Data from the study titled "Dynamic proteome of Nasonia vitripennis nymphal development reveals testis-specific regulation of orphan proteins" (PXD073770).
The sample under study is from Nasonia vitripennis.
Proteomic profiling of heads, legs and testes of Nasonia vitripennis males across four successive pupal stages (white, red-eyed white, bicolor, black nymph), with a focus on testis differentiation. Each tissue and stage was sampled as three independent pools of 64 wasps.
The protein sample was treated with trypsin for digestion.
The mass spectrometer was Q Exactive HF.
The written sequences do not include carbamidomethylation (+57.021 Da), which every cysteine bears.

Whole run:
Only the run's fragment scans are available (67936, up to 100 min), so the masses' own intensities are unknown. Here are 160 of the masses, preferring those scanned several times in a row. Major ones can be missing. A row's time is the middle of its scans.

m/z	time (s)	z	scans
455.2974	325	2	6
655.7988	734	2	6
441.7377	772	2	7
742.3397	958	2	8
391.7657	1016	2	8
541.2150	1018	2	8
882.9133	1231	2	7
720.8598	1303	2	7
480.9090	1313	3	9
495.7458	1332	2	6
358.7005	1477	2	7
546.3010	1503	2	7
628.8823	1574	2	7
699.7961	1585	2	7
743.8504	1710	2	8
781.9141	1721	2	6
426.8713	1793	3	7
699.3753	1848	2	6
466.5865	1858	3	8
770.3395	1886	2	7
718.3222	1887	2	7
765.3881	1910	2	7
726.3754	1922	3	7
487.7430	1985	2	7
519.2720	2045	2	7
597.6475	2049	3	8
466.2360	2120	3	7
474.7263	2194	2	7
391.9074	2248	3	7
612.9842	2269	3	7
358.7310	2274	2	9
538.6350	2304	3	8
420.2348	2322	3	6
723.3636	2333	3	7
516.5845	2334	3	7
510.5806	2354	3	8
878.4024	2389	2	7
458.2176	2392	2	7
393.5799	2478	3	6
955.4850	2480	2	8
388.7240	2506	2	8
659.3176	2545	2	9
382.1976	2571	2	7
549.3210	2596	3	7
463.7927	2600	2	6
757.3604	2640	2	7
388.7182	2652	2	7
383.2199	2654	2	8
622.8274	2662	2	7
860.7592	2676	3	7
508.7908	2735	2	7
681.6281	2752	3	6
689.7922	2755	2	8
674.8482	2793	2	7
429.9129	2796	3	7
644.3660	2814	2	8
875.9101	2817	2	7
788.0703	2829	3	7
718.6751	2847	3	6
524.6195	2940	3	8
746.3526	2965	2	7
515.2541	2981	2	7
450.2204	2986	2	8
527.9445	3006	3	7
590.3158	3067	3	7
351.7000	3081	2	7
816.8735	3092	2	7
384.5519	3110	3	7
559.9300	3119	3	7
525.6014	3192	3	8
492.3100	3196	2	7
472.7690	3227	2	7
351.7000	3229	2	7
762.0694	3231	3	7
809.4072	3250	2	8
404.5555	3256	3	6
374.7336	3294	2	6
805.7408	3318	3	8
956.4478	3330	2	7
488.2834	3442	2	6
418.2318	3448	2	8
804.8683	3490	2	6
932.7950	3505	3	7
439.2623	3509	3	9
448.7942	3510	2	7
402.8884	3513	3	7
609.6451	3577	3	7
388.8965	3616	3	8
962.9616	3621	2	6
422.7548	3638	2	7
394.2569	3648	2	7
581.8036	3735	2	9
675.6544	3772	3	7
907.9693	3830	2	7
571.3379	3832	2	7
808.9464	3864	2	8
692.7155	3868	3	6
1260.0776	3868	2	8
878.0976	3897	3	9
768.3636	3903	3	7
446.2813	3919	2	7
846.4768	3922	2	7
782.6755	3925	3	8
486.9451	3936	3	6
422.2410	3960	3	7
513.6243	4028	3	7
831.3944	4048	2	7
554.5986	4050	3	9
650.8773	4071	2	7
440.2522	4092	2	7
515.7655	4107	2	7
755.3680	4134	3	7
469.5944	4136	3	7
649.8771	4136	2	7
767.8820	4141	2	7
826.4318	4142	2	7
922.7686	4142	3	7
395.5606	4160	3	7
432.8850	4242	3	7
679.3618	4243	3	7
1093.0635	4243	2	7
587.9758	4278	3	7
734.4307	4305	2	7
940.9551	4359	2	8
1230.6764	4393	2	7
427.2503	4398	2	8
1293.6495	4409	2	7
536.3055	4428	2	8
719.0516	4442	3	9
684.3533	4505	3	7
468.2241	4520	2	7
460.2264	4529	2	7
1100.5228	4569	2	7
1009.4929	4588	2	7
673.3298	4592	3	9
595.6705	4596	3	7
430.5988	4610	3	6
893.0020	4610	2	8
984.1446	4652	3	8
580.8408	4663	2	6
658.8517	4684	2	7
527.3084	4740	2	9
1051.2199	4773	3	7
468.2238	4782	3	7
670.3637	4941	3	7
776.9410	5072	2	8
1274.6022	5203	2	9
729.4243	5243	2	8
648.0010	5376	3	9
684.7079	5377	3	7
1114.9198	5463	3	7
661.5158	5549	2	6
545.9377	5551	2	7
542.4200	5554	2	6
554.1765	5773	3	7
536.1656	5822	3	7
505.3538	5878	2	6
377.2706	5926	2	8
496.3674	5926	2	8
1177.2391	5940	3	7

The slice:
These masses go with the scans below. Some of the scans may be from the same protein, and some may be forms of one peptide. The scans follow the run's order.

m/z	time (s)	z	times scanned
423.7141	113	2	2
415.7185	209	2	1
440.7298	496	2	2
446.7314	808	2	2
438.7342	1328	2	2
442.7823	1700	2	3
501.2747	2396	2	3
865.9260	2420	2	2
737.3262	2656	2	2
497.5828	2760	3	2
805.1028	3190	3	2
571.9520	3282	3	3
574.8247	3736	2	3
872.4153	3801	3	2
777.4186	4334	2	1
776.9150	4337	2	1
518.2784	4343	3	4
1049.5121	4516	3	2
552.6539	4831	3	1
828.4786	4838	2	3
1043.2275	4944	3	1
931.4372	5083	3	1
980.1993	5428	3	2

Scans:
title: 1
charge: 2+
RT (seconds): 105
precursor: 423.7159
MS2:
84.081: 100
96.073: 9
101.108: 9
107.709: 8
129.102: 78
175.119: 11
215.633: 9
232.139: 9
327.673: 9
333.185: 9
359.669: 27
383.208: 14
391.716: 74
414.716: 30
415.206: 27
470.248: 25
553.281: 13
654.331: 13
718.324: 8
ID: KTM(+15.99)HTGR
Confidence: high
From: Acetyl-CoA hydrolase (A0A7M7QU47)
Ions assigned: 175.119 is y1 | 232.139 is y2 | 333.185 is y3 | 470.248 is y4 | 718.324 is y6 | 359.669 is y6++ | 553.281 is y5-CH4SO | 654.331 is y6-CH4SO | 101.108 is a1 | 391.716 is precursor-CH4SO++ | 414.716 is precursor-H2O++ | 415.206 is precursor-NH3++ | 84.081 is imm. K-NH3

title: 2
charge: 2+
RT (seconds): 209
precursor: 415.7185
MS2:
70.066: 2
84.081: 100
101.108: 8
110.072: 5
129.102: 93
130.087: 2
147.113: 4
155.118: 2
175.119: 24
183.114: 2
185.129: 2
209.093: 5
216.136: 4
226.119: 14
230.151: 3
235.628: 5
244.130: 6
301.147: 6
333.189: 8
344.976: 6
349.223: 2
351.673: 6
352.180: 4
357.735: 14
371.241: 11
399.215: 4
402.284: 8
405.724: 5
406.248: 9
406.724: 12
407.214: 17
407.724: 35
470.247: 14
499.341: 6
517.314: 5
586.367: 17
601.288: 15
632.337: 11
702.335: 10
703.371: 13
Against scan 1, this peptide measures about 15.99 Da lighter. Recurring here: scan 1's y1, y3 and y4. Shifted by that mass, divided by the ion's charge: that scan's y6 to 702.335, y6++ to 351.673.
ID: KTMHTGR
Confidence: high
From: Acetyl-CoA hydrolase (A0A7M7QU47)
Ions assigned: 175.119 is y1 | 333.189 is y3 | 470.247 is y4 | 235.628 is y4++ | 601.288 is y5 | 301.147 is y5++ | 702.335 is y6 | 351.673 is y6++ | 230.151 is b2 | 101.108 is a1 | 84.081 is imm. K-NH3 | 110.072 is imm. H
Probably mixed in: KADDVKR, 2+, precursor 416.24. Ions: 402.284 is y3 | 517.314 is y4 | 632.337 is y5 | 703.371 is y6

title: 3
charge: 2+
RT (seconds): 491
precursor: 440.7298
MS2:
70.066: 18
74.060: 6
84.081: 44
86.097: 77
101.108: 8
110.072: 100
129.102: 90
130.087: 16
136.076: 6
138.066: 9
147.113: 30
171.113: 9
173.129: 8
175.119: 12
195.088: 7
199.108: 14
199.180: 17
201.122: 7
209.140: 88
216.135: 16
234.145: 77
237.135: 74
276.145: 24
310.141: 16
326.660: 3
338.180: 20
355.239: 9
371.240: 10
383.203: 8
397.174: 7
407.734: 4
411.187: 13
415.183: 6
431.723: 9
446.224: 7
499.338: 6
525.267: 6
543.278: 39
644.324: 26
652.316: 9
ID: HVTPPDSK
Confidence: high
From: Acetyl-CoA hydrolase (A0A7M7QU47)
Ions assigned: 147.113 is y1 | 234.145 is y2 | 446.224 is y4 | 543.278 is y5 | 644.324 is y6 | 237.135 is b2 | 338.180 is b3 | 129.102 is y1-H2O | 130.087 is y1-NH3 | 216.135 is y2-H2O | 525.267 is y5-H2O | 209.140 is a2 | 431.723 is precursor-H2O++ | 171.113 is int TP-CO | 173.129 is int VT-CO | 199.108 is int TP | 201.122 is int VT | 310.141 is int PPD | 397.174 is int PPDS | 411.187 is int TPPD | 70.066 is imm. P | 74.060 is imm. T | 84.081 is imm. K-NH3 | 101.108 is imm. K | 110.072 is imm. H

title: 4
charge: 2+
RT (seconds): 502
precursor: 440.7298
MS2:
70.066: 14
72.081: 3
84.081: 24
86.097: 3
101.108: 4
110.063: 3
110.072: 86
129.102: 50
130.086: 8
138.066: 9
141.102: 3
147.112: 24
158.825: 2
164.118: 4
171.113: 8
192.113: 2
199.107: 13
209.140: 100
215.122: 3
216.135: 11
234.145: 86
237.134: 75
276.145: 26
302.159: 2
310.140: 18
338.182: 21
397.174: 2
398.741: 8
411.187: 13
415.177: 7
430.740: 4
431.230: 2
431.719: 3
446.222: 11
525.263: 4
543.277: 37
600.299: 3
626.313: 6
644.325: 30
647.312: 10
The same precursor as scan 3 and at about the same time. Recurring here: scan 3's b2, b3, y1, y2, y4, y5 and y6.
ID: HVTPPDSK
Confidence: high
From: Acetyl-CoA hydrolase (A0A7M7QU47)
Ions assigned: 147.112 is y1 | 234.145 is y2 | 446.222 is y4 | 543.277 is y5 | 644.325 is y6 | 237.134 is b2 | 338.182 is b3 | 647.312 is b6 | 129.102 is y1-H2O | 130.086 is y1-NH3 | 216.135 is y2-H2O | 525.263 is y5-H2O | 626.313 is y6-H2O | 209.140 is a2 | 171.113 is int TP-CO | 199.107 is int TP | 310.140 is int PPD | 397.174 is int PPDS | 411.187 is int TPPD | 70.066 is imm. P | 72.081 is imm. V | 84.081 is imm. K-NH3 | 101.108 is imm. K | 110.072 is imm. H

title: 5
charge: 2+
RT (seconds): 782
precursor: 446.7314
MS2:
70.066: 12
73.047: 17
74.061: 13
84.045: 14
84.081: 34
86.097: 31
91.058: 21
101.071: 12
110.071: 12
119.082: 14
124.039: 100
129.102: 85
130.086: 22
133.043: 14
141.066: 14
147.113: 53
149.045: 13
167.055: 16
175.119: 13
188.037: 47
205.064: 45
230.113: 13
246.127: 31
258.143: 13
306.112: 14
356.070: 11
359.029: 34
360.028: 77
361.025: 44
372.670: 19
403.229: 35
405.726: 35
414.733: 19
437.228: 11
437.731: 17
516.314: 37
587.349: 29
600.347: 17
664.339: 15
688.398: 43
ID: GM(+15.99)TALGAQK
Confidence: high
From: Acetyl-CoA hydrolase (A0A7M7QU47)
Ions assigned: 147.113 is y1 | 403.229 is y4 | 516.314 is y5 | 587.349 is y6 | 688.398 is y7 | 205.064 is b2 | 306.112 is b3 | 129.102 is y1-H2O | 130.086 is y1-NH3 | 258.143 is y2-NH3 | 141.066 is b2-CH4SO | 414.733 is precursor-CH4SO++ | 74.061 is imm. T | 84.045 is imm. Q-NH3 | 84.081 is imm. K-NH3 | 86.097 is imm. L/I | 101.071 is imm. Q

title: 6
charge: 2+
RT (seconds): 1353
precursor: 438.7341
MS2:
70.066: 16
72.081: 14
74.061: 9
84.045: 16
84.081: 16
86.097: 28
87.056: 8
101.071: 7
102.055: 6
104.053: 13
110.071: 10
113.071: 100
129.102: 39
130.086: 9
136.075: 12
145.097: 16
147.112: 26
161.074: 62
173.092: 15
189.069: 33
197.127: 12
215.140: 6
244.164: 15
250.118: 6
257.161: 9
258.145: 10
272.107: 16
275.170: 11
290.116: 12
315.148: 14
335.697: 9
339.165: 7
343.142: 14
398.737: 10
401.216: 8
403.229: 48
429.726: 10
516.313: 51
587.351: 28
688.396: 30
Against scan 5, this peptide measures about 15.99 Da lighter. The peaks in common include scan 5's y1, y4, y5, y6 and y7. Shifted by that mass: that scan's b2 to 189.069, b3 to 290.116.
ID: GMTALGAQK
Confidence: high
From: Acetyl-CoA hydrolase (A0A7M7QU47)
Ions assigned: 147.112 is y1 | 275.170 is y2 | 403.229 is y4 | 516.313 is y5 | 587.351 is y6 | 688.396 is y7 | 189.069 is b2 | 290.116 is b3 | 129.102 is y1-H2O | 130.086 is y1-NH3 | 257.161 is y2-H2O | 258.145 is y2-NH3 | 335.697 is y7-H2O++ | 401.216 is y8-H2O++ | 272.107 is b3-H2O | 343.142 is b4-H2O | 161.074 is a2 | 429.726 is precursor-H2O++ | 145.097 is int TA-CO | 173.092 is int TA | 74.061 is imm. T | 84.045 is imm. Q-NH3 | 84.081 is imm. K-NH3 | 86.097 is imm. L/I | 101.071 is imm. Q | 104.053 is imm. M

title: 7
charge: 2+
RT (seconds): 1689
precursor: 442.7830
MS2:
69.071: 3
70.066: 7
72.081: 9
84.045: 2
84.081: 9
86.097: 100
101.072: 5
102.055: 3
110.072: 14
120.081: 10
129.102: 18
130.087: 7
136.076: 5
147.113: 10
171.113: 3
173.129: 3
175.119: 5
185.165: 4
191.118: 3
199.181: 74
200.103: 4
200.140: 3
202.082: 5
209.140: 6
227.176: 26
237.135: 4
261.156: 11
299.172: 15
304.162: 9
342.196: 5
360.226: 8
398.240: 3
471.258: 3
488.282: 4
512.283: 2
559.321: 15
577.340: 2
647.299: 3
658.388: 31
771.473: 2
ID: IIVAQVNK
Confidence: high
From: Acetyl-CoA hydrolase (A0A7M7QU47)
Ions assigned: 147.113 is y1 | 261.156 is y2 | 360.226 is y3 | 488.282 is y4 | 559.321 is y5 | 658.388 is y6 | 771.473 is y7 | 227.176 is b2 | 129.102 is y1-H2O | 130.087 is y1-NH3 | 471.258 is y4-NH3 | 199.181 is a2 | 171.113 is int VA | 200.103 is int AQ | 299.172 is int VAQ | 398.240 is int VAQV | 72.081 is imm. V | 84.045 is imm. Q-NH3 | 84.081 is imm. K-NH3 | 86.097 is imm. L/I | 101.072 is imm. Q

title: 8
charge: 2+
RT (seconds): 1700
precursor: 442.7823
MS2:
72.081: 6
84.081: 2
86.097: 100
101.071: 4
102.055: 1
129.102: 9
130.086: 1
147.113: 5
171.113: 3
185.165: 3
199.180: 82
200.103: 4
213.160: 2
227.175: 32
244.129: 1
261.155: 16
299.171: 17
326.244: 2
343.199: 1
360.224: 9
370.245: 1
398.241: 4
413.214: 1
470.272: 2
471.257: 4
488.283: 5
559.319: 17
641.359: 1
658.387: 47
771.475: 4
The same precursor as scan 7 and at about the same time. The peaks in common include that scan's b2, y1, y2, y3, y4, y5, y6 and y7.
ID: IIVAQVNK
Confidence: high
From: Acetyl-CoA hydrolase (A0A7M7QU47)
Ions assigned: 147.113 is y1 | 261.155 is y2 | 360.224 is y3 | 488.283 is y4 | 559.319 is y5 | 658.387 is y6 | 771.475 is y7 | 227.175 is b2 | 326.244 is b3 | 129.102 is y1-H2O | 130.086 is y1-NH3 | 244.129 is y2-NH3 | 343.199 is y3-NH3 | 470.272 is y4-H2O | 471.257 is y4-NH3 | 641.359 is y6-NH3 | 199.180 is a2 | 171.113 is int VA | 185.165 is int IV-CO | 200.103 is int AQ | 213.160 is int IV | 299.171 is int VAQ | 398.241 is int VAQV | 413.214 is int AQVN | 72.081 is imm. V | 84.081 is imm. K-NH3 | 86.097 is imm. L/I | 101.071 is imm. Q

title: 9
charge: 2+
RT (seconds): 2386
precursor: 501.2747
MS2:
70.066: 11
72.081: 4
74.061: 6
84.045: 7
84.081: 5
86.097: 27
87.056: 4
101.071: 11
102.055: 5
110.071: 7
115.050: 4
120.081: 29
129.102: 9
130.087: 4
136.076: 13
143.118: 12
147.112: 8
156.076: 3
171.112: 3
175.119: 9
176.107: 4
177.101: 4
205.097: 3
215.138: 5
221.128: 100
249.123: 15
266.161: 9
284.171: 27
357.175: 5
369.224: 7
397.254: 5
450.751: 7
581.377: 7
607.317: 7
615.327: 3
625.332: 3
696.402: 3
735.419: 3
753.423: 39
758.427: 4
ID: TFGDALIHK
Confidence: high
From: Acetyl-CoA hydrolase (A0A7M7QU47)
Ions assigned: 147.112 is y1 | 284.171 is y2 | 397.254 is y3 | 581.377 is y5 | 696.402 is y6 | 753.423 is y7 | 450.751 is y8++ | 249.123 is b2 | 129.102 is y1-H2O | 130.087 is y1-NH3 | 266.161 is y2-H2O | 735.419 is y7-H2O | 74.061 is a1 | 221.128 is a2 | 177.101 is int FG-CO | 205.097 is int FG | 357.175 is int GDAL | 84.081 is imm. K-NH3 | 86.097 is imm. L/I | 110.071 is imm. H | 120.081 is imm. F

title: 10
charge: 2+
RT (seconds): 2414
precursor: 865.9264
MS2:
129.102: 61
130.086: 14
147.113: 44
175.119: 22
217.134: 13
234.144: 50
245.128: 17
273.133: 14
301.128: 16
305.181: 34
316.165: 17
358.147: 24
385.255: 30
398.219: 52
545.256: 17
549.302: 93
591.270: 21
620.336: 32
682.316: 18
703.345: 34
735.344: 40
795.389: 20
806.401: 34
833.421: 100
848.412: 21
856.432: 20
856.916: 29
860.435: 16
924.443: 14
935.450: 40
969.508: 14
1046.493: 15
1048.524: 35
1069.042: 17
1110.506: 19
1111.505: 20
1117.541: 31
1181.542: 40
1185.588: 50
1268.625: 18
ID: LFHM(+15.99)HLEGEAPFASK at M+1
Confidence: high
From: Acetyl-CoA hydrolase (A0A7M7QU47)
Ions assigned: 147.113 is y1 | 234.144 is y2 | 305.181 is y3 | 549.302 is y5 | 620.336 is y6 | 806.401 is y8 | 935.450 is y9 | 1048.524 is y10 | 1185.588 is y11 | 735.344 is y13++ | 398.219 is b3 | 545.256 is b4 | 682.316 is b5 | 795.389 is b6 | 924.443 is b7 | 1110.506 is b9 | 1181.542 is b10 | 591.270 is b10++ | 129.102 is y1-H2O | 130.086 is y1-NH3 | 1268.625 is y12-CH4SO | 703.345 is y13-CH4SO++ | 860.435 is b7-CH4SO | 1117.541 is b10-CH4SO | 833.421 is precursor-CH4SO++ | 856.432 is precursor-H2O++ | 856.916 is precursor-NH3++ | 217.134 is int PF-CO | 245.128 is int PF | 316.165 is int APF | 1111.505 is b9 isotope

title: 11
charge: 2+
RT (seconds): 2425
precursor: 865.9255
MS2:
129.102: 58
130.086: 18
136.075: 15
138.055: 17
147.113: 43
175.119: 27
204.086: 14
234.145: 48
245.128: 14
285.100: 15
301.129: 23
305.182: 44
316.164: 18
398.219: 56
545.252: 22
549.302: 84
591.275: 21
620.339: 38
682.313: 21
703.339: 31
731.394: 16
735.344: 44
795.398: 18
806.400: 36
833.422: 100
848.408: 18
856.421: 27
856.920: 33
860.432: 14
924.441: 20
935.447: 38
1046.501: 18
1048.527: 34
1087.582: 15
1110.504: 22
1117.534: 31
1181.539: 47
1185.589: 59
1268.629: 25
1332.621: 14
ID: LFHM(+15.99)HLEGEAPFASK at M+1
Confidence: high
From: Acetyl-CoA hydrolase (A0A7M7QU47)
Ions assigned: 147.113 is y1 | 234.145 is y2 | 305.182 is y3 | 549.302 is y5 | 620.339 is y6 | 806.400 is y8 | 935.447 is y9 | 1048.527 is y10 | 1185.589 is y11 | 1332.621 is y12 | 735.344 is y13++ | 398.219 is b3 | 545.252 is b4 | 682.313 is b5 | 795.398 is b6 | 924.441 is b7 | 1110.504 is b9 | 1181.539 is b10 | 591.275 is b10++ | 129.102 is y1-H2O | 130.086 is y1-NH3 | 1268.629 is y12-CH4SO | 731.394 is b6-CH4SO | 1046.501 is b9-CH4SO | 833.422 is precursor-CH4SO++ | 856.421 is precursor-H2O++ | 245.128 is int PF | 285.100 is int HM(+15.99) | 316.164 is int APF | 856.920 is precursor-H2O++ isotope

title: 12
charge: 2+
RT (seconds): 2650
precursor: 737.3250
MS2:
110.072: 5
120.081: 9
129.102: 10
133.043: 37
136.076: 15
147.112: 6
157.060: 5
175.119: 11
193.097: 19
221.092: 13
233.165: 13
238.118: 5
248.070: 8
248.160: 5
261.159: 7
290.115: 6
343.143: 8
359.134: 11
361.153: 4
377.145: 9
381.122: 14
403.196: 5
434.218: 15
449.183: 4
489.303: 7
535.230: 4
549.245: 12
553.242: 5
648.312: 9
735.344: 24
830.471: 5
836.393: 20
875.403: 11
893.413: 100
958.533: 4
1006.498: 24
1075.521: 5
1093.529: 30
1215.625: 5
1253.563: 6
ID: GYCSLGTSVDCVR
Confidence: high
From: Acetyl-CoA hydrolase (A0A7M7QU47)
Ions assigned: 175.119 is y1 | 434.218 is y3 | 549.245 is y4 | 648.312 is y5 | 735.344 is y6 | 836.393 is y7 | 893.413 is y8 | 1006.498 is y9 | 1093.529 is y10 | 1253.563 is y11 | 221.092 is b2 | 381.122 is b3 | 875.403 is y8-H2O | 1075.521 is y10-H2O | 193.097 is a2 | 248.070 is int CS | 343.143 is int CSL-H2O | 361.153 is int CSL | 133.043 is imm. C(cam) | 136.076 is imm. Y

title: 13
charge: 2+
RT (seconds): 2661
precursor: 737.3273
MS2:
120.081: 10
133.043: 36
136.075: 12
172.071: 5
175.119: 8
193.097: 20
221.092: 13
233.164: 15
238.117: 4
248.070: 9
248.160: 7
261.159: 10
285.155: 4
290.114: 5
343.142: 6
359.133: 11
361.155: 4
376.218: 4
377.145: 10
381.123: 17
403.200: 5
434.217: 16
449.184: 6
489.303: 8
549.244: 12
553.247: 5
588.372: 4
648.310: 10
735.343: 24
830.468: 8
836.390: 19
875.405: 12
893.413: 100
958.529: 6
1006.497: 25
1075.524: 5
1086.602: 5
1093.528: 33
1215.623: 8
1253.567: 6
The same precursor as scan 12 and at about the same time. Recurring here: scan 12's y4, y5, y6, y7, y8, y9, y10 and y11.
ID: GYCSLGTSVDCVR
Confidence: high
From: Acetyl-CoA hydrolase (A0A7M7QU47)
Ions assigned: 175.119 is y1 | 434.217 is y3 | 549.244 is y4 | 648.310 is y5 | 735.343 is y6 | 836.390 is y7 | 893.413 is y8 | 1006.497 is y9 | 1093.528 is y10 | 1253.567 is y11 | 221.092 is b2 | 381.123 is b3 | 875.405 is y8-H2O | 1075.524 is y10-H2O | 193.097 is a2 | 248.070 is int CS | 343.142 is int CSL-H2O | 361.155 is int CSL | 133.043 is imm. C(cam) | 136.075 is imm. Y

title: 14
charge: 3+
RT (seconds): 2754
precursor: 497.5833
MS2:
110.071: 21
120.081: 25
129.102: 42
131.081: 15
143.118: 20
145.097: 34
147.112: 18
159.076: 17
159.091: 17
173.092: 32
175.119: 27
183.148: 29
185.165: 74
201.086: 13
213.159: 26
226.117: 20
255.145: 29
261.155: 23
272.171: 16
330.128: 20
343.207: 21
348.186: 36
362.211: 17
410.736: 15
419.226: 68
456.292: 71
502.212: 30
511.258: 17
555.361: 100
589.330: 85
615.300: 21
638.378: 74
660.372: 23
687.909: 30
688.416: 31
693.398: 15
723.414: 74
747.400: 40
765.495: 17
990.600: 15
ID: TAEEALESAGLASNK
Confidence: high
From: Acetyl-CoA hydrolase (A0A7M7QU47)
Ions assigned: 147.112 is y1 | 261.155 is y2 | 131.081 is y2++ | 348.186 is y3 | 419.226 is y4 | 589.330 is y6 | 660.372 is y7 | 747.400 is y8 | 173.092 is b2 | 502.212 is b5 | 615.300 is b6 | 129.102 is y1-H2O | 145.097 is a2 | 330.128 is int AEE
Probably mixed in: LVERPQPIVLAPR, 3+, precursor 496.64. Ions: 175.119 is y1 | 213.159 is b2 | 272.171 is y2 | 343.207 is y3 | 456.292 is y4 | 555.361 is y5 | 723.414 is b6 | 765.495 is y7

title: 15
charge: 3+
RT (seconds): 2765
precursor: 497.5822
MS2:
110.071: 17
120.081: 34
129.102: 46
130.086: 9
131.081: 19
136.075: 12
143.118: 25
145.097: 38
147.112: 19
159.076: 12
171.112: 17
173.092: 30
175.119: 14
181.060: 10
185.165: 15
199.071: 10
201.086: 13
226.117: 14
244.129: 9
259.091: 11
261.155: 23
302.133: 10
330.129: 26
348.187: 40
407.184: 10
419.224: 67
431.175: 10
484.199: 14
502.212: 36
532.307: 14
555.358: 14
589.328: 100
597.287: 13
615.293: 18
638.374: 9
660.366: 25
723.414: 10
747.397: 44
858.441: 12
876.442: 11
Same precursor as scan 14 and at about the same time. The peaks in common include that scan's y1, y2, y2++, y3, y4, y6, y7 and y8.
ID: TAEEALESAGLASNK
Confidence: high
From: Acetyl-CoA hydrolase (A0A7M7QU47)
Ions assigned: 147.112 is y1 | 261.155 is y2 | 131.081 is y2++ | 348.187 is y3 | 419.224 is y4 | 532.307 is y5 | 589.328 is y6 | 660.366 is y7 | 747.397 is y8 | 876.442 is y9 | 173.092 is b2 | 302.133 is b3 | 431.175 is b4 | 502.212 is b5 | 615.293 is b6 | 129.102 is y1-H2O | 130.086 is y1-NH3 | 244.129 is y2-NH3 | 484.199 is b5-H2O | 597.287 is b6-H2O | 145.097 is a2 | 143.118 is int GL-CO | 159.076 is int SA | 171.112 is int GL | 201.086 is int AE | 259.091 is int EE | 330.129 is int AEE

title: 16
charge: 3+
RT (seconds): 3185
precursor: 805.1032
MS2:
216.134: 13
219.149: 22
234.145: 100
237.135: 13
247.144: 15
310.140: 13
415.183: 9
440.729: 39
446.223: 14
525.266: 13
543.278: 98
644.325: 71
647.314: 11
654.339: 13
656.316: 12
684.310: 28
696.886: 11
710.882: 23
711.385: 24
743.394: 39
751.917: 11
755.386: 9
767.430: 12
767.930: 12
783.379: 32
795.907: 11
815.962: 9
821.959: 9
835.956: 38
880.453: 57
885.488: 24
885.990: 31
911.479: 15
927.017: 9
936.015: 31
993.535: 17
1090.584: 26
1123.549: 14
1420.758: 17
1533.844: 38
Against scan 3, the neutral mass is about 1532.84 Da heavier. Recurring here: scan 3's y2, y4, y5 and y6.
ID: VFNEGHVKPDIALIHVTPPDSK
Confidence: high
From: Acetyl-CoA hydrolase (A0A7M7QU47)
Ions assigned: 234.145 is y2 | 446.223 is y4 | 543.278 is y5 | 644.325 is y6 | 743.394 is y7 | 880.453 is y8 | 440.729 is y8++ | 993.535 is y9 | 751.917 is y14++ | 815.962 is y15++ | 247.144 is b2 | 684.310 is b6 | 783.379 is b7 | 911.479 is b8 | 1123.549 is b10 | 654.339 is b12++ | 1420.758 is b13 | 710.882 is b13++ | 1533.844 is b14 | 767.430 is b14++ | 835.956 is b15++ | 885.488 is b16++ | 936.015 is b17++ | 1090.584 is b20++ | 216.134 is y2-H2O | 525.266 is y5-H2O | 219.149 is a2 | 656.316 is a6 | 755.386 is a7 | 237.135 is int HV | 310.140 is int PPD | 711.385 is b13++ isotope | 767.930 is b14++ isotope | 885.990 is b16++ isotope

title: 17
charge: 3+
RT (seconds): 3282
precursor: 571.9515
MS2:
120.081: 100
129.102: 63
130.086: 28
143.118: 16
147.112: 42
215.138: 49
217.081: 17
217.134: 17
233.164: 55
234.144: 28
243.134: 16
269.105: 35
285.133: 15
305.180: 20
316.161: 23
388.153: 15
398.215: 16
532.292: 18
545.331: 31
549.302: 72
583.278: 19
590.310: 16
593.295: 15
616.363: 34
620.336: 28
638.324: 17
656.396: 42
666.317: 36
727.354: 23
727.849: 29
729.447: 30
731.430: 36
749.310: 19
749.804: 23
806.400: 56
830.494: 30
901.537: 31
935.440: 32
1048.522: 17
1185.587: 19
ID: LFHMHLEGEAPFASK
Confidence: high
From: Acetyl-CoA hydrolase (A0A7M7QU47)
Ions assigned: 147.112 is y1 | 234.144 is y2 | 305.180 is y3 | 549.302 is y5 | 620.336 is y6 | 806.400 is y8 | 935.440 is y9 | 1048.522 is y10 | 1185.587 is y11 | 593.295 is y11++ | 727.354 is y13++ | 398.215 is b3 | 666.317 is b5 | 583.278 is b10++ | 129.102 is y1-H2O | 130.086 is y1-NH3 | 233.164 is a2 | 638.324 is a5 | 215.138 is int LE-CO | 243.134 is int LE | 269.105 is int HM | 285.133 is int FH | 120.081 is imm. F | 727.849 is y13++ isotope

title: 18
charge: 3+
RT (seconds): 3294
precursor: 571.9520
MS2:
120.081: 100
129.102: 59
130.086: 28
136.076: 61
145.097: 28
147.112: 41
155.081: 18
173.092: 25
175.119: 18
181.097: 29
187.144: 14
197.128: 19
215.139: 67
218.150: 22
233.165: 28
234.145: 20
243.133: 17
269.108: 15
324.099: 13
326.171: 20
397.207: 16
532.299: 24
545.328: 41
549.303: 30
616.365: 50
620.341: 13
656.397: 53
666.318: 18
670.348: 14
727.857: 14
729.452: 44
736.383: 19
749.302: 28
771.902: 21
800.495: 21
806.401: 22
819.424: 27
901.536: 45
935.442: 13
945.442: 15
Same precursor as scan 17 and at about the same time. Recurring here: that scan's b5, y1, y2, y5, y6, y8 and y9.
ID: LFHMHLEGEAPFASK
Confidence: high
From: Acetyl-CoA hydrolase (A0A7M7QU47)
Ions assigned: 147.112 is y1 | 234.145 is y2 | 549.303 is y5 | 620.341 is y6 | 806.401 is y8 | 935.442 is y9 | 666.318 is b5 | 129.102 is y1-H2O | 130.086 is y1-NH3 | 233.165 is a2 | 120.081 is imm. F

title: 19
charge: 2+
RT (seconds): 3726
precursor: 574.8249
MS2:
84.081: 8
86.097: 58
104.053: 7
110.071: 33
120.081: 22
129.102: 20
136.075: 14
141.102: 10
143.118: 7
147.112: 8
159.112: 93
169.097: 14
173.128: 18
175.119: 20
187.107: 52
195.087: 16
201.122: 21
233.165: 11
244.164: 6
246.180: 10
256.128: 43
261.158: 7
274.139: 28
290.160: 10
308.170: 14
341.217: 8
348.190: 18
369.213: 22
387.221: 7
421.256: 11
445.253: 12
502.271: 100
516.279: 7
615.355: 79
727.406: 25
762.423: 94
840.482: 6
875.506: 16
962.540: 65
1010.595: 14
ID: SVSLFIGGNVR
Confidence: high
From: Acetyl-CoA hydrolase (A0A7M7QU47)
Ions assigned: 175.119 is y1 | 445.253 is y4 | 502.271 is y5 | 615.355 is y6 | 762.423 is y7 | 875.506 is y8 | 962.540 is y9 | 187.107 is b2 | 274.139 is b3 | 387.221 is b4 | 169.097 is b2-H2O | 256.128 is b3-H2O | 369.213 is b4-H2O | 516.279 is b5-H2O | 159.112 is a2 | 173.128 is int SL-CO | 201.122 is int SL | 233.165 is int LF-CO | 261.158 is int LF | 348.190 is int SLF | 86.097 is imm. L/I | 120.081 is imm. F

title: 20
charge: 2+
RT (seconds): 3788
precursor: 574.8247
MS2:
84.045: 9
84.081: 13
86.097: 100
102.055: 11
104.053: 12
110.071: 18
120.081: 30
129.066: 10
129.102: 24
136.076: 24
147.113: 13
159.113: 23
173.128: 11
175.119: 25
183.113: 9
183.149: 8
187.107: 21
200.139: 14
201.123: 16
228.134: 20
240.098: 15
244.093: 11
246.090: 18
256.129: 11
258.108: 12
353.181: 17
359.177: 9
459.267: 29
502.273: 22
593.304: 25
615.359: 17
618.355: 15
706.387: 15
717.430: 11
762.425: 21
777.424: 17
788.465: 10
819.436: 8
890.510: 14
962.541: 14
Same precursor as scan 19. The peaks in common include that scan's b2, y1, y5, y6, y7 and y9.
ID: SVSLFIGGNVR
Confidence: high
From: Acetyl-CoA hydrolase (A0A7M7QU47)
Ions assigned: 175.119 is y1 | 502.273 is y5 | 615.359 is y6 | 762.425 is y7 | 962.541 is y9 | 187.107 is b2 | 256.129 is b3-H2O | 159.113 is a2 | 228.134 is int IGG | 86.097 is imm. L/I | 120.081 is imm. F
Probably mixed in: MNLAVALTASR, 2+, precursor 573.82. Ions: 246.090 is b2 | 359.177 is b3 | 618.355 is y6 | 717.430 is y7 | 788.465 is y8

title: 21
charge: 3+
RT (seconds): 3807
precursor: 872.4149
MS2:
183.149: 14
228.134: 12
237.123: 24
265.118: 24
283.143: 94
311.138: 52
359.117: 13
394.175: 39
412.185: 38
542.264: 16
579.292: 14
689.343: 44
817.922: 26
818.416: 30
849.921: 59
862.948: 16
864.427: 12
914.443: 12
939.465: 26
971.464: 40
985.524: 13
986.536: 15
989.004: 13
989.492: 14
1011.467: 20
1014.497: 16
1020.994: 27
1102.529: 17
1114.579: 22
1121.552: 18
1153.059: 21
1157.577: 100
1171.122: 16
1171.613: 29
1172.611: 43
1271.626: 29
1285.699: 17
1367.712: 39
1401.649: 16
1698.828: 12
ID: YFTYVNEPSM(+15.99)PIPNKEPCWVK
Confidence: fairly high
From: Acetyl-CoA hydrolase (A0A7M7QU47)
Ions assigned: 689.343 is y5 | 1157.577 is y9 | 579.292 is y9++ | 1367.712 is y11 | 1698.828 is y14 | 849.921 is y14++ | 914.443 is y15++ | 971.464 is y16++ | 1020.994 is y17++ | 1102.529 is y18++ | 1153.059 is y19++ | 311.138 is b2 | 412.185 is b3 | 817.922 is y14-CH4SO++ | 939.465 is y16-CH4SO++ | 989.004 is y17-CH4SO++ | 394.175 is b3-H2O | 283.143 is a2 | 237.123 is int TY-CO | 265.118 is int TY | 542.264 is int PSM(+15.99)PI

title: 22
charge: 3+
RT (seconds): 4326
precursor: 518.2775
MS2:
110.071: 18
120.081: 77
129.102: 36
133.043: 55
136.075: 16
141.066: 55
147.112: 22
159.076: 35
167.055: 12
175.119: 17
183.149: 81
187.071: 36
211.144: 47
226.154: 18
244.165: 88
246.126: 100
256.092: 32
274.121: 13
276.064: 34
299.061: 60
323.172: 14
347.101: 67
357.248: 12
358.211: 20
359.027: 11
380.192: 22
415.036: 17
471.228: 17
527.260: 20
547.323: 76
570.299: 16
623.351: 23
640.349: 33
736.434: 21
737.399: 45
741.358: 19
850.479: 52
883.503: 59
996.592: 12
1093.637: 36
ID: ADCIPIFLHEIPK
Confidence: high
From: Acetyl-CoA hydrolase (A0A7M7QU47)
Ions assigned: 147.112 is y1 | 244.165 is y2 | 357.248 is y3 | 623.351 is y5 | 736.434 is y6 | 883.503 is y7 | 996.592 is y8 | 1093.637 is y9 | 547.323 is y9++ | 187.071 is b2 | 347.101 is b3 | 129.102 is y1-H2O | 226.154 is y2-H2O | 159.076 is a2 | 183.149 is int IP-CO | 211.144 is int IP | 246.126 is int CI-CO | 274.121 is int CI | 276.064 is int DC | 358.211 is int PIF | 380.192 is int LHE | 527.260 is int FLHE | 737.399 is int PIFLHE | 110.071 is imm. H | 120.081 is imm. F | 133.043 is imm. C(cam)

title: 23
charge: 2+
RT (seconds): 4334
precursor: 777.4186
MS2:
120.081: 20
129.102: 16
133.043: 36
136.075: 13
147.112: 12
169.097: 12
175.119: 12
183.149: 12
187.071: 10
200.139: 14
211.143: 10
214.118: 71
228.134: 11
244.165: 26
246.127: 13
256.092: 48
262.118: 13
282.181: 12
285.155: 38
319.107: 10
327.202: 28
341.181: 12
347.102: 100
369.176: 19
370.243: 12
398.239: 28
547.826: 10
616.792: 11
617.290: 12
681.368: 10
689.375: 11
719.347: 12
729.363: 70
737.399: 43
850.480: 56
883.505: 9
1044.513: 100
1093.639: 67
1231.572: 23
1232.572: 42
ID: ADCIPIFLHEIPK at M+1
Confidence: high
From: Acetyl-CoA hydrolase (A0A7M7QU47)
Ions assigned: 147.112 is y1 | 244.165 is y2 | 883.505 is y7 | 1093.639 is y9 | 187.071 is b2 | 347.102 is b3 | 129.102 is y1-H2O | 319.107 is a3 | 737.399 is int PIFLHE | 120.081 is imm. F | 133.043 is imm. C(cam)

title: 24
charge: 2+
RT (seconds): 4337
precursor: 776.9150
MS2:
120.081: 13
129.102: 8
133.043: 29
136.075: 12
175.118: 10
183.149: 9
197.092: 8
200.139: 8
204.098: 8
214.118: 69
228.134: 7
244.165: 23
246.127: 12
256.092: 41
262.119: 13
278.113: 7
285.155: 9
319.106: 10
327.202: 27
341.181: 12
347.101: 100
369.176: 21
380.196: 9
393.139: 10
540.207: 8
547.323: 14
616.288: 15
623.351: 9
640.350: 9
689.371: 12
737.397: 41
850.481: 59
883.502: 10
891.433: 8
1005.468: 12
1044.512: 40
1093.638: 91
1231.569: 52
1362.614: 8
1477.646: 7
Same neutral mass as scan 22, at another charge and at about the same time. The peaks in common include scan 22's b3, y2, y5, y7, y9 and y9++.
ID: ADCIPIFLHEIPK
Confidence: fairly high
From: Acetyl-CoA hydrolase (A0A7M7QU47)
Ions assigned: 244.165 is y2 | 623.351 is y5 | 883.502 is y7 | 1093.638 is y9 | 547.323 is y9++ | 347.101 is b3 | 129.102 is y1-H2O | 319.106 is a3 | 737.397 is int PIFLHE | 120.081 is imm. F | 133.043 is imm. C(cam)
Probably mixed in: VNIVFNYDMPENSDTYLHR, 3+, precursor 776.36. Ions: 175.118 is y1 | 214.118 is b2 | 327.202 is b3 | 689.371 is y5 | 891.433 is y7 | 1005.468 is y8 | 1231.569 is y10 | 1362.614 is y11

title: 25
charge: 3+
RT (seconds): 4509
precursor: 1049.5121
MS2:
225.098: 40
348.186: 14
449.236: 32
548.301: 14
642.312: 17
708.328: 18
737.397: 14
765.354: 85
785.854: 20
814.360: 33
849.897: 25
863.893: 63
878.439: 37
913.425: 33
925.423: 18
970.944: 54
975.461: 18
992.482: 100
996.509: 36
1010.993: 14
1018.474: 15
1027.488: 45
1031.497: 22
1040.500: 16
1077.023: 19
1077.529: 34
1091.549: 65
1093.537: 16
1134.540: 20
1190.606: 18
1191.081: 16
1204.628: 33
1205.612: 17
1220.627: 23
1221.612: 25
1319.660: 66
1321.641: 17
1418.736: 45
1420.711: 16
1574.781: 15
ID: SHKDLGVHSEMFSDGVVDLVNLGCVTNSK at M+2
Confidence: high
From: Acetyl-CoA hydrolase (A0A7M7QU47)
Ions assigned: 348.186 is y3 | 449.236 is y4 | 548.301 is y5 | 708.328 is y6 | 765.354 is y7 | 878.439 is y8 | 992.482 is y9 | 1091.549 is y10 | 1204.628 is y11 | 1319.660 is y12 | 1418.736 is y13 | 225.098 is b2 | 737.397 is b7 | 785.854 is b14++ | 814.360 is b15++ | 863.893 is b16++ | 913.425 is b17++ | 970.944 is b18++ | 1027.488 is b19++ | 1077.023 is b20++ | 975.461 is y9-NH3 | 1018.474 is b19-H2O++ | 1077.529 is b20++ isotope

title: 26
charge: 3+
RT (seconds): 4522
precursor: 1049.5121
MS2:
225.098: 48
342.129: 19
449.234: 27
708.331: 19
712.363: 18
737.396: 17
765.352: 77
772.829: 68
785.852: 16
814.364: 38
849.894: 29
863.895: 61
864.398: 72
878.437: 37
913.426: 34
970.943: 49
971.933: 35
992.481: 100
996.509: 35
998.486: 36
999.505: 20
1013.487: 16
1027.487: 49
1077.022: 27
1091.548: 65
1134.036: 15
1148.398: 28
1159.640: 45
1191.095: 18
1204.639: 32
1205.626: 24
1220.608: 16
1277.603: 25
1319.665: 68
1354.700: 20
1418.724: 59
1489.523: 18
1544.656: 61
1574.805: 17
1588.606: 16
ID: SHKDLGVHSEMFSDGVVDLVNLGCVTNSK at M+2
Confidence: fairly high
From: Acetyl-CoA hydrolase (A0A7M7QU47)
Ions assigned: 449.234 is y4 | 708.331 is y6 | 765.352 is y7 | 878.437 is y8 | 992.481 is y9 | 1091.548 is y10 | 1204.639 is y11 | 1319.665 is y12 | 1418.724 is y13 | 1574.805 is y15 | 225.098 is b2 | 737.396 is b7 | 785.852 is b14++ | 814.364 is b15++ | 863.895 is b16++ | 913.426 is b17++ | 970.943 is b18++ | 1027.487 is b19++ | 1077.022 is b20++ | 1134.036 is b21++ | 864.398 is b16++ isotope

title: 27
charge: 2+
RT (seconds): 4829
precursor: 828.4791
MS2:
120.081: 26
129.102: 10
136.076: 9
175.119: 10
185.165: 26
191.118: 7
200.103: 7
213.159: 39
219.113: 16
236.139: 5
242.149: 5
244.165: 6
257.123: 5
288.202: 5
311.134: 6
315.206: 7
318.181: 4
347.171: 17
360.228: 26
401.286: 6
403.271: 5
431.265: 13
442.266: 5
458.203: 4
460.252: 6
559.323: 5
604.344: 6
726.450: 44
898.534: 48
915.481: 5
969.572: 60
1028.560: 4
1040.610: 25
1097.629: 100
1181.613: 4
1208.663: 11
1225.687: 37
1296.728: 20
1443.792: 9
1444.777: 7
ID: LVFAQGAAATPVELLR
Confidence: high
From: Acetyl-CoA hydrolase (A0A7M7QU47)
Ions assigned: 175.119 is y1 | 288.202 is y2 | 401.286 is y3 | 726.450 is y6 | 898.534 is y8 | 969.572 is y9 | 1040.610 is y10 | 1097.629 is y11 | 1225.687 is y12 | 1296.728 is y13 | 1443.792 is y14 | 213.159 is b2 | 360.228 is b3 | 431.265 is b4 | 559.323 is b5 | 1208.663 is y12-NH3 | 604.344 is y12-H2O++ | 185.165 is a2 | 403.271 is a4 | 191.118 is int FA-CO | 200.103 is int AQ | 219.113 is int FA | 257.123 is int AQG | 318.181 is int VFA | 347.171 is int FAQ | 120.081 is imm. F

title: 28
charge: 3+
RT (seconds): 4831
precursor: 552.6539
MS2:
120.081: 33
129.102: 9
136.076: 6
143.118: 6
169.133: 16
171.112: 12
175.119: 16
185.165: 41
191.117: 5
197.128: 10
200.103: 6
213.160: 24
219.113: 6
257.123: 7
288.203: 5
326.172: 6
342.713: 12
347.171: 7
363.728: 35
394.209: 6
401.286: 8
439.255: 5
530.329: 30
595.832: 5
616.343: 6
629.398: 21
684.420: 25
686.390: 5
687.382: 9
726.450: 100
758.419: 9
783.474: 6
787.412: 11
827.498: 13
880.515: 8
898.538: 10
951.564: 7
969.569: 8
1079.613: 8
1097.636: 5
Same neutral mass as scan 27, at another charge and at about the same time. Shared peaks include that scan's b2, y1, y2, y3, y6, y8, y9 and y11.
ID: LVFAQGAAATPVELLR
Confidence: high
From: Acetyl-CoA hydrolase (A0A7M7QU47)
Ions assigned: 175.119 is y1 | 288.203 is y2 | 401.286 is y3 | 530.329 is y4 | 629.398 is y5 | 726.450 is y6 | 363.728 is y6++ | 827.498 is y7 | 898.538 is y8 | 969.569 is y9 | 1097.636 is y11 | 213.160 is b2 | 616.343 is b6 | 687.382 is b7 | 758.419 is b8 | 951.564 is y9-H2O | 1079.613 is y11-H2O | 185.165 is a2 | 169.133 is int PV-CO | 191.117 is int FA-CO | 197.128 is int PV | 200.103 is int AQ | 219.113 is int FA | 257.123 is int AQG | 326.172 is int PVE | 347.171 is int FAQ | 439.255 is int PVEL | 120.081 is imm. F

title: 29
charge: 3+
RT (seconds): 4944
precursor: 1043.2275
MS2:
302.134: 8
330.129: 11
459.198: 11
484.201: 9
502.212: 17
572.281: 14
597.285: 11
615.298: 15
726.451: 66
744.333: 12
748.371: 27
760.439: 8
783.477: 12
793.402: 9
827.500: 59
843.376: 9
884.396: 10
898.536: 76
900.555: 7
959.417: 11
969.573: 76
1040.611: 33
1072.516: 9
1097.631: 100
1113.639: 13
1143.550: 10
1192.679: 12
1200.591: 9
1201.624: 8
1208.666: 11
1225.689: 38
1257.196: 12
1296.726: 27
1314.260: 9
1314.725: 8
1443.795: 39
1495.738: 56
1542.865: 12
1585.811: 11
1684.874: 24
Relative to scan 27, this peptide measures about 1471.72 Da heavier. The peaks in common include scan 27's y6, y8, y9, y10, y11, y12, y13 and y14. Shifted by that mass: that scan's b2 to 1684.874 (b17 here).
ID: TAEEALESAGLASNKLVFAQGAAATPVELLR
Confidence: high
From: Acetyl-CoA hydrolase (A0A7M7QU47)
Ions assigned: 726.451 is y6 | 827.500 is y7 | 898.536 is y8 | 969.573 is y9 | 1040.611 is y10 | 1097.631 is y11 | 1225.689 is y12 | 1296.726 is y13 | 1443.795 is y14 | 1542.865 is y15 | 1113.639 is y22++ | 1192.679 is y24++ | 1257.196 is y25++ | 302.134 is b3 | 502.212 is b5 | 615.298 is b6 | 1072.516 is b11 | 1143.550 is b12 | 1585.811 is b16 | 793.402 is b16++ | 1684.874 is b17 | 1201.624 is b25++ | 1208.666 is y12-NH3 | 484.201 is b5-H2O | 597.285 is b6-H2O | 884.396 is b9-H2O | 330.129 is int AEE

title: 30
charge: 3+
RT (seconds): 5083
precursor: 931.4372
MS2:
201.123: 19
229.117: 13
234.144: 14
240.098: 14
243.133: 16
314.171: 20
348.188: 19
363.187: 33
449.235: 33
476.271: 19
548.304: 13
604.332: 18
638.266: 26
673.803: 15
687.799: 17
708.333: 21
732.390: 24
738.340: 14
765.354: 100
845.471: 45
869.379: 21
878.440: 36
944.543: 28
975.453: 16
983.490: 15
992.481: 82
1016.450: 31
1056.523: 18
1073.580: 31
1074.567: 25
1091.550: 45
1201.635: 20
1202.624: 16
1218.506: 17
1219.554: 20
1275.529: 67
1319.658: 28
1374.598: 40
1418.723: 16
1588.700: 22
ID: DLGVHSEMFSDGVVDLVNLGCVTNSK
Confidence: fairly high
From: Acetyl-CoA hydrolase (A0A7M7QU47)
Ions assigned: 234.144 is y2 | 348.188 is y3 | 449.235 is y4 | 548.304 is y5 | 708.333 is y6 | 765.354 is y7 | 878.440 is y8 | 992.481 is y9 | 1091.550 is y10 | 1319.658 is y12 | 1418.723 is y13 | 229.117 is b2 | 738.340 is b7 | 869.379 is b8 | 1016.450 is b9 | 1218.506 is b11 | 1275.529 is b12 | 638.266 is b12++ | 1374.598 is b13 | 687.799 is b13++ | 1588.700 is b15 | 975.453 is y9-NH3 | 201.123 is a2 | 314.171 is int VVD

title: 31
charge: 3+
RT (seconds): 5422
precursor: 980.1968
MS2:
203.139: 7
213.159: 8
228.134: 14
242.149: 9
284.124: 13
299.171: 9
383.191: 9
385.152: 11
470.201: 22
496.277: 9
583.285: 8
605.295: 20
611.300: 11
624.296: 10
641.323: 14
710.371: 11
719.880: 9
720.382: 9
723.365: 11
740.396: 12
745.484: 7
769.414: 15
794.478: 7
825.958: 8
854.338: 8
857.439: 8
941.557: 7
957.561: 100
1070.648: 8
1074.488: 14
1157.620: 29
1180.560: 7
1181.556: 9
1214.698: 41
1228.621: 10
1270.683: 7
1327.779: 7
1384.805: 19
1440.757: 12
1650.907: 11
ID: NIADNLVDN(+0.98)GATLQLGIGSIPDATLSLLK at M+1
Confidence: low
Could also be: NIADNLVDNGATLQ(+0.98)LGIGSIPDATLSLLK at M+1 - very low; NIADNLVDNGATLQLGIGSIPDATLSLLK at M+2 - very low
The extra dalton could be deamidation or an isotope peak.
From: Acetyl-CoA hydrolase (A0A7M7QU47)
Ions assigned (first sequence): 745.484 is y7 | 957.561 is y9 | 1070.648 is y10 | 1214.698 is y12 | 1327.779 is y13 | 1384.805 is y14 | 228.134 is b2 | 299.171 is b3 | 641.323 is b6 | 740.396 is b7 | 624.296 is b6-NH3 | 723.365 is b7-NH3 | 1181.556 is b12-H2O | 213.159 is int LV | 242.149 is int LQ | 284.124 is int PDA

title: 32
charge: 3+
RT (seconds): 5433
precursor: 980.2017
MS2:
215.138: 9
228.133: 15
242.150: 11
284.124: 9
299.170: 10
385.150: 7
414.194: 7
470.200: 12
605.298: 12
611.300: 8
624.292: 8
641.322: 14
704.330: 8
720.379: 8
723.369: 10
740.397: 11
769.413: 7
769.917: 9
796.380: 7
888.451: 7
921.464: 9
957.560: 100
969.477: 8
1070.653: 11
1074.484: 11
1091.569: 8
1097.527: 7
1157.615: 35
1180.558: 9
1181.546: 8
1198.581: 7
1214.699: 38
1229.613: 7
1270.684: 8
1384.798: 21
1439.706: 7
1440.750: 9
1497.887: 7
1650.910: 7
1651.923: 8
ID: NIADNLVDNGATLQLGIGSIPDATLSLLK at M+2
Confidence: fairly high
From: Acetyl-CoA hydrolase (A0A7M7QU47)
Ions assigned: 957.560 is y9 | 1070.653 is y10 | 1214.699 is y12 | 1384.798 is y14 | 1497.887 is y15 | 228.133 is b2 | 299.170 is b3 | 414.194 is b4 | 641.322 is b6 | 740.397 is b7 | 969.477 is b9 | 1097.527 is b11 | 1198.581 is b12 | 1439.706 is b14 | 624.292 is b6-NH3 | 723.369 is b7-NH3 | 1180.558 is b12-H2O | 1181.546 is b12-NH3 | 215.138 is int TL | 242.150 is int LQ | 284.124 is int PDA

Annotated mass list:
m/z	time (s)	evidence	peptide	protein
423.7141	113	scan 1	KTM(+15.99)HTGR	Acetyl-CoA hydrolase (A0A7M7QU47)
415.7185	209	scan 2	KTMHTGR	Acetyl-CoA hydrolase (A0A7M7QU47)
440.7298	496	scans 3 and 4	HVTPPDSK	Acetyl-CoA hydrolase (A0A7M7QU47)
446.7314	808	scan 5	GM(+15.99)TALGAQK	Acetyl-CoA hydrolase (A0A7M7QU47)
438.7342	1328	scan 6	GMTALGAQK	Acetyl-CoA hydrolase (A0A7M7QU47)
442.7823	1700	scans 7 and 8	IIVAQVNK	Acetyl-CoA hydrolase (A0A7M7QU47)
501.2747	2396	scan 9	TFGDALIHK	Acetyl-CoA hydrolase (A0A7M7QU47)
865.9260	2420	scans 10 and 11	LFHM(+15.99)HLEGEAPFASK at M+1	Acetyl-CoA hydrolase (A0A7M7QU47)
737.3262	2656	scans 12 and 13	GYCSLGTSVDCVR	Acetyl-CoA hydrolase (A0A7M7QU47)
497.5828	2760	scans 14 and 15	TAEEALESAGLASNK	Acetyl-CoA hydrolase (A0A7M7QU47)
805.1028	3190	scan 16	VFNEGHVKPDIALIHVTPPDSK	Acetyl-CoA hydrolase (A0A7M7QU47)
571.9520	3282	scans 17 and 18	LFHMHLEGEAPFASK	Acetyl-CoA hydrolase (A0A7M7QU47)
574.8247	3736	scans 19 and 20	SVSLFIGGNVR	Acetyl-CoA hydrolase (A0A7M7QU47)
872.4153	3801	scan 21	YFTYVNEPSM(+15.99)PIPNKEPCWVK	Acetyl-CoA hydrolase (A0A7M7QU47)
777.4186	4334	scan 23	ADCIPIFLHEIPK at M+1	Acetyl-CoA hydrolase (A0A7M7QU47)
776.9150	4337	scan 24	ADCIPIFLHEIPK	Acetyl-CoA hydrolase (A0A7M7QU47)
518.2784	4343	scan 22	ADCIPIFLHEIPK	Acetyl-CoA hydrolase (A0A7M7QU47)
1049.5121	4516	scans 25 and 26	SHKDLGVHSEMFSDGVVDLVNLGCVTNSK at M+2	Acetyl-CoA hydrolase (A0A7M7QU47)
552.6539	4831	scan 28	LVFAQGAAATPVELLR	Acetyl-CoA hydrolase (A0A7M7QU47)
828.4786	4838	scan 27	LVFAQGAAATPVELLR	Acetyl-CoA hydrolase (A0A7M7QU47)
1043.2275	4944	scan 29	TAEEALESAGLASNKLVFAQGAAATPVELLR	Acetyl-CoA hydrolase (A0A7M7QU47)
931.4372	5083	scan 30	DLGVHSEMFSDGVVDLVNLGCVTNSK	Acetyl-CoA hydrolase (A0A7M7QU47)
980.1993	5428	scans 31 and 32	NIADNLVDNGATLQLGIGSIPDATLSLLK at M+2	Acetyl-CoA hydrolase (A0A7M7QU47)

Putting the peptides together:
- Scans 1, 2, 3, 4, 5, 6, 7, 8, 9, 10, 11, 12, 13, 14, 15, 16, 17, 18, 19, 20, 21, 22, 23, 24, 25, 26, 27, 28, 29, 30, 31 and 32: 17 peptides of Acetyl-CoA hydrolase (A0A7M7QU47). These scans cover residues 29-89, 96-110, 118-128, 136-183, 191-198, 203-211 and 242-306 of its 481 residues.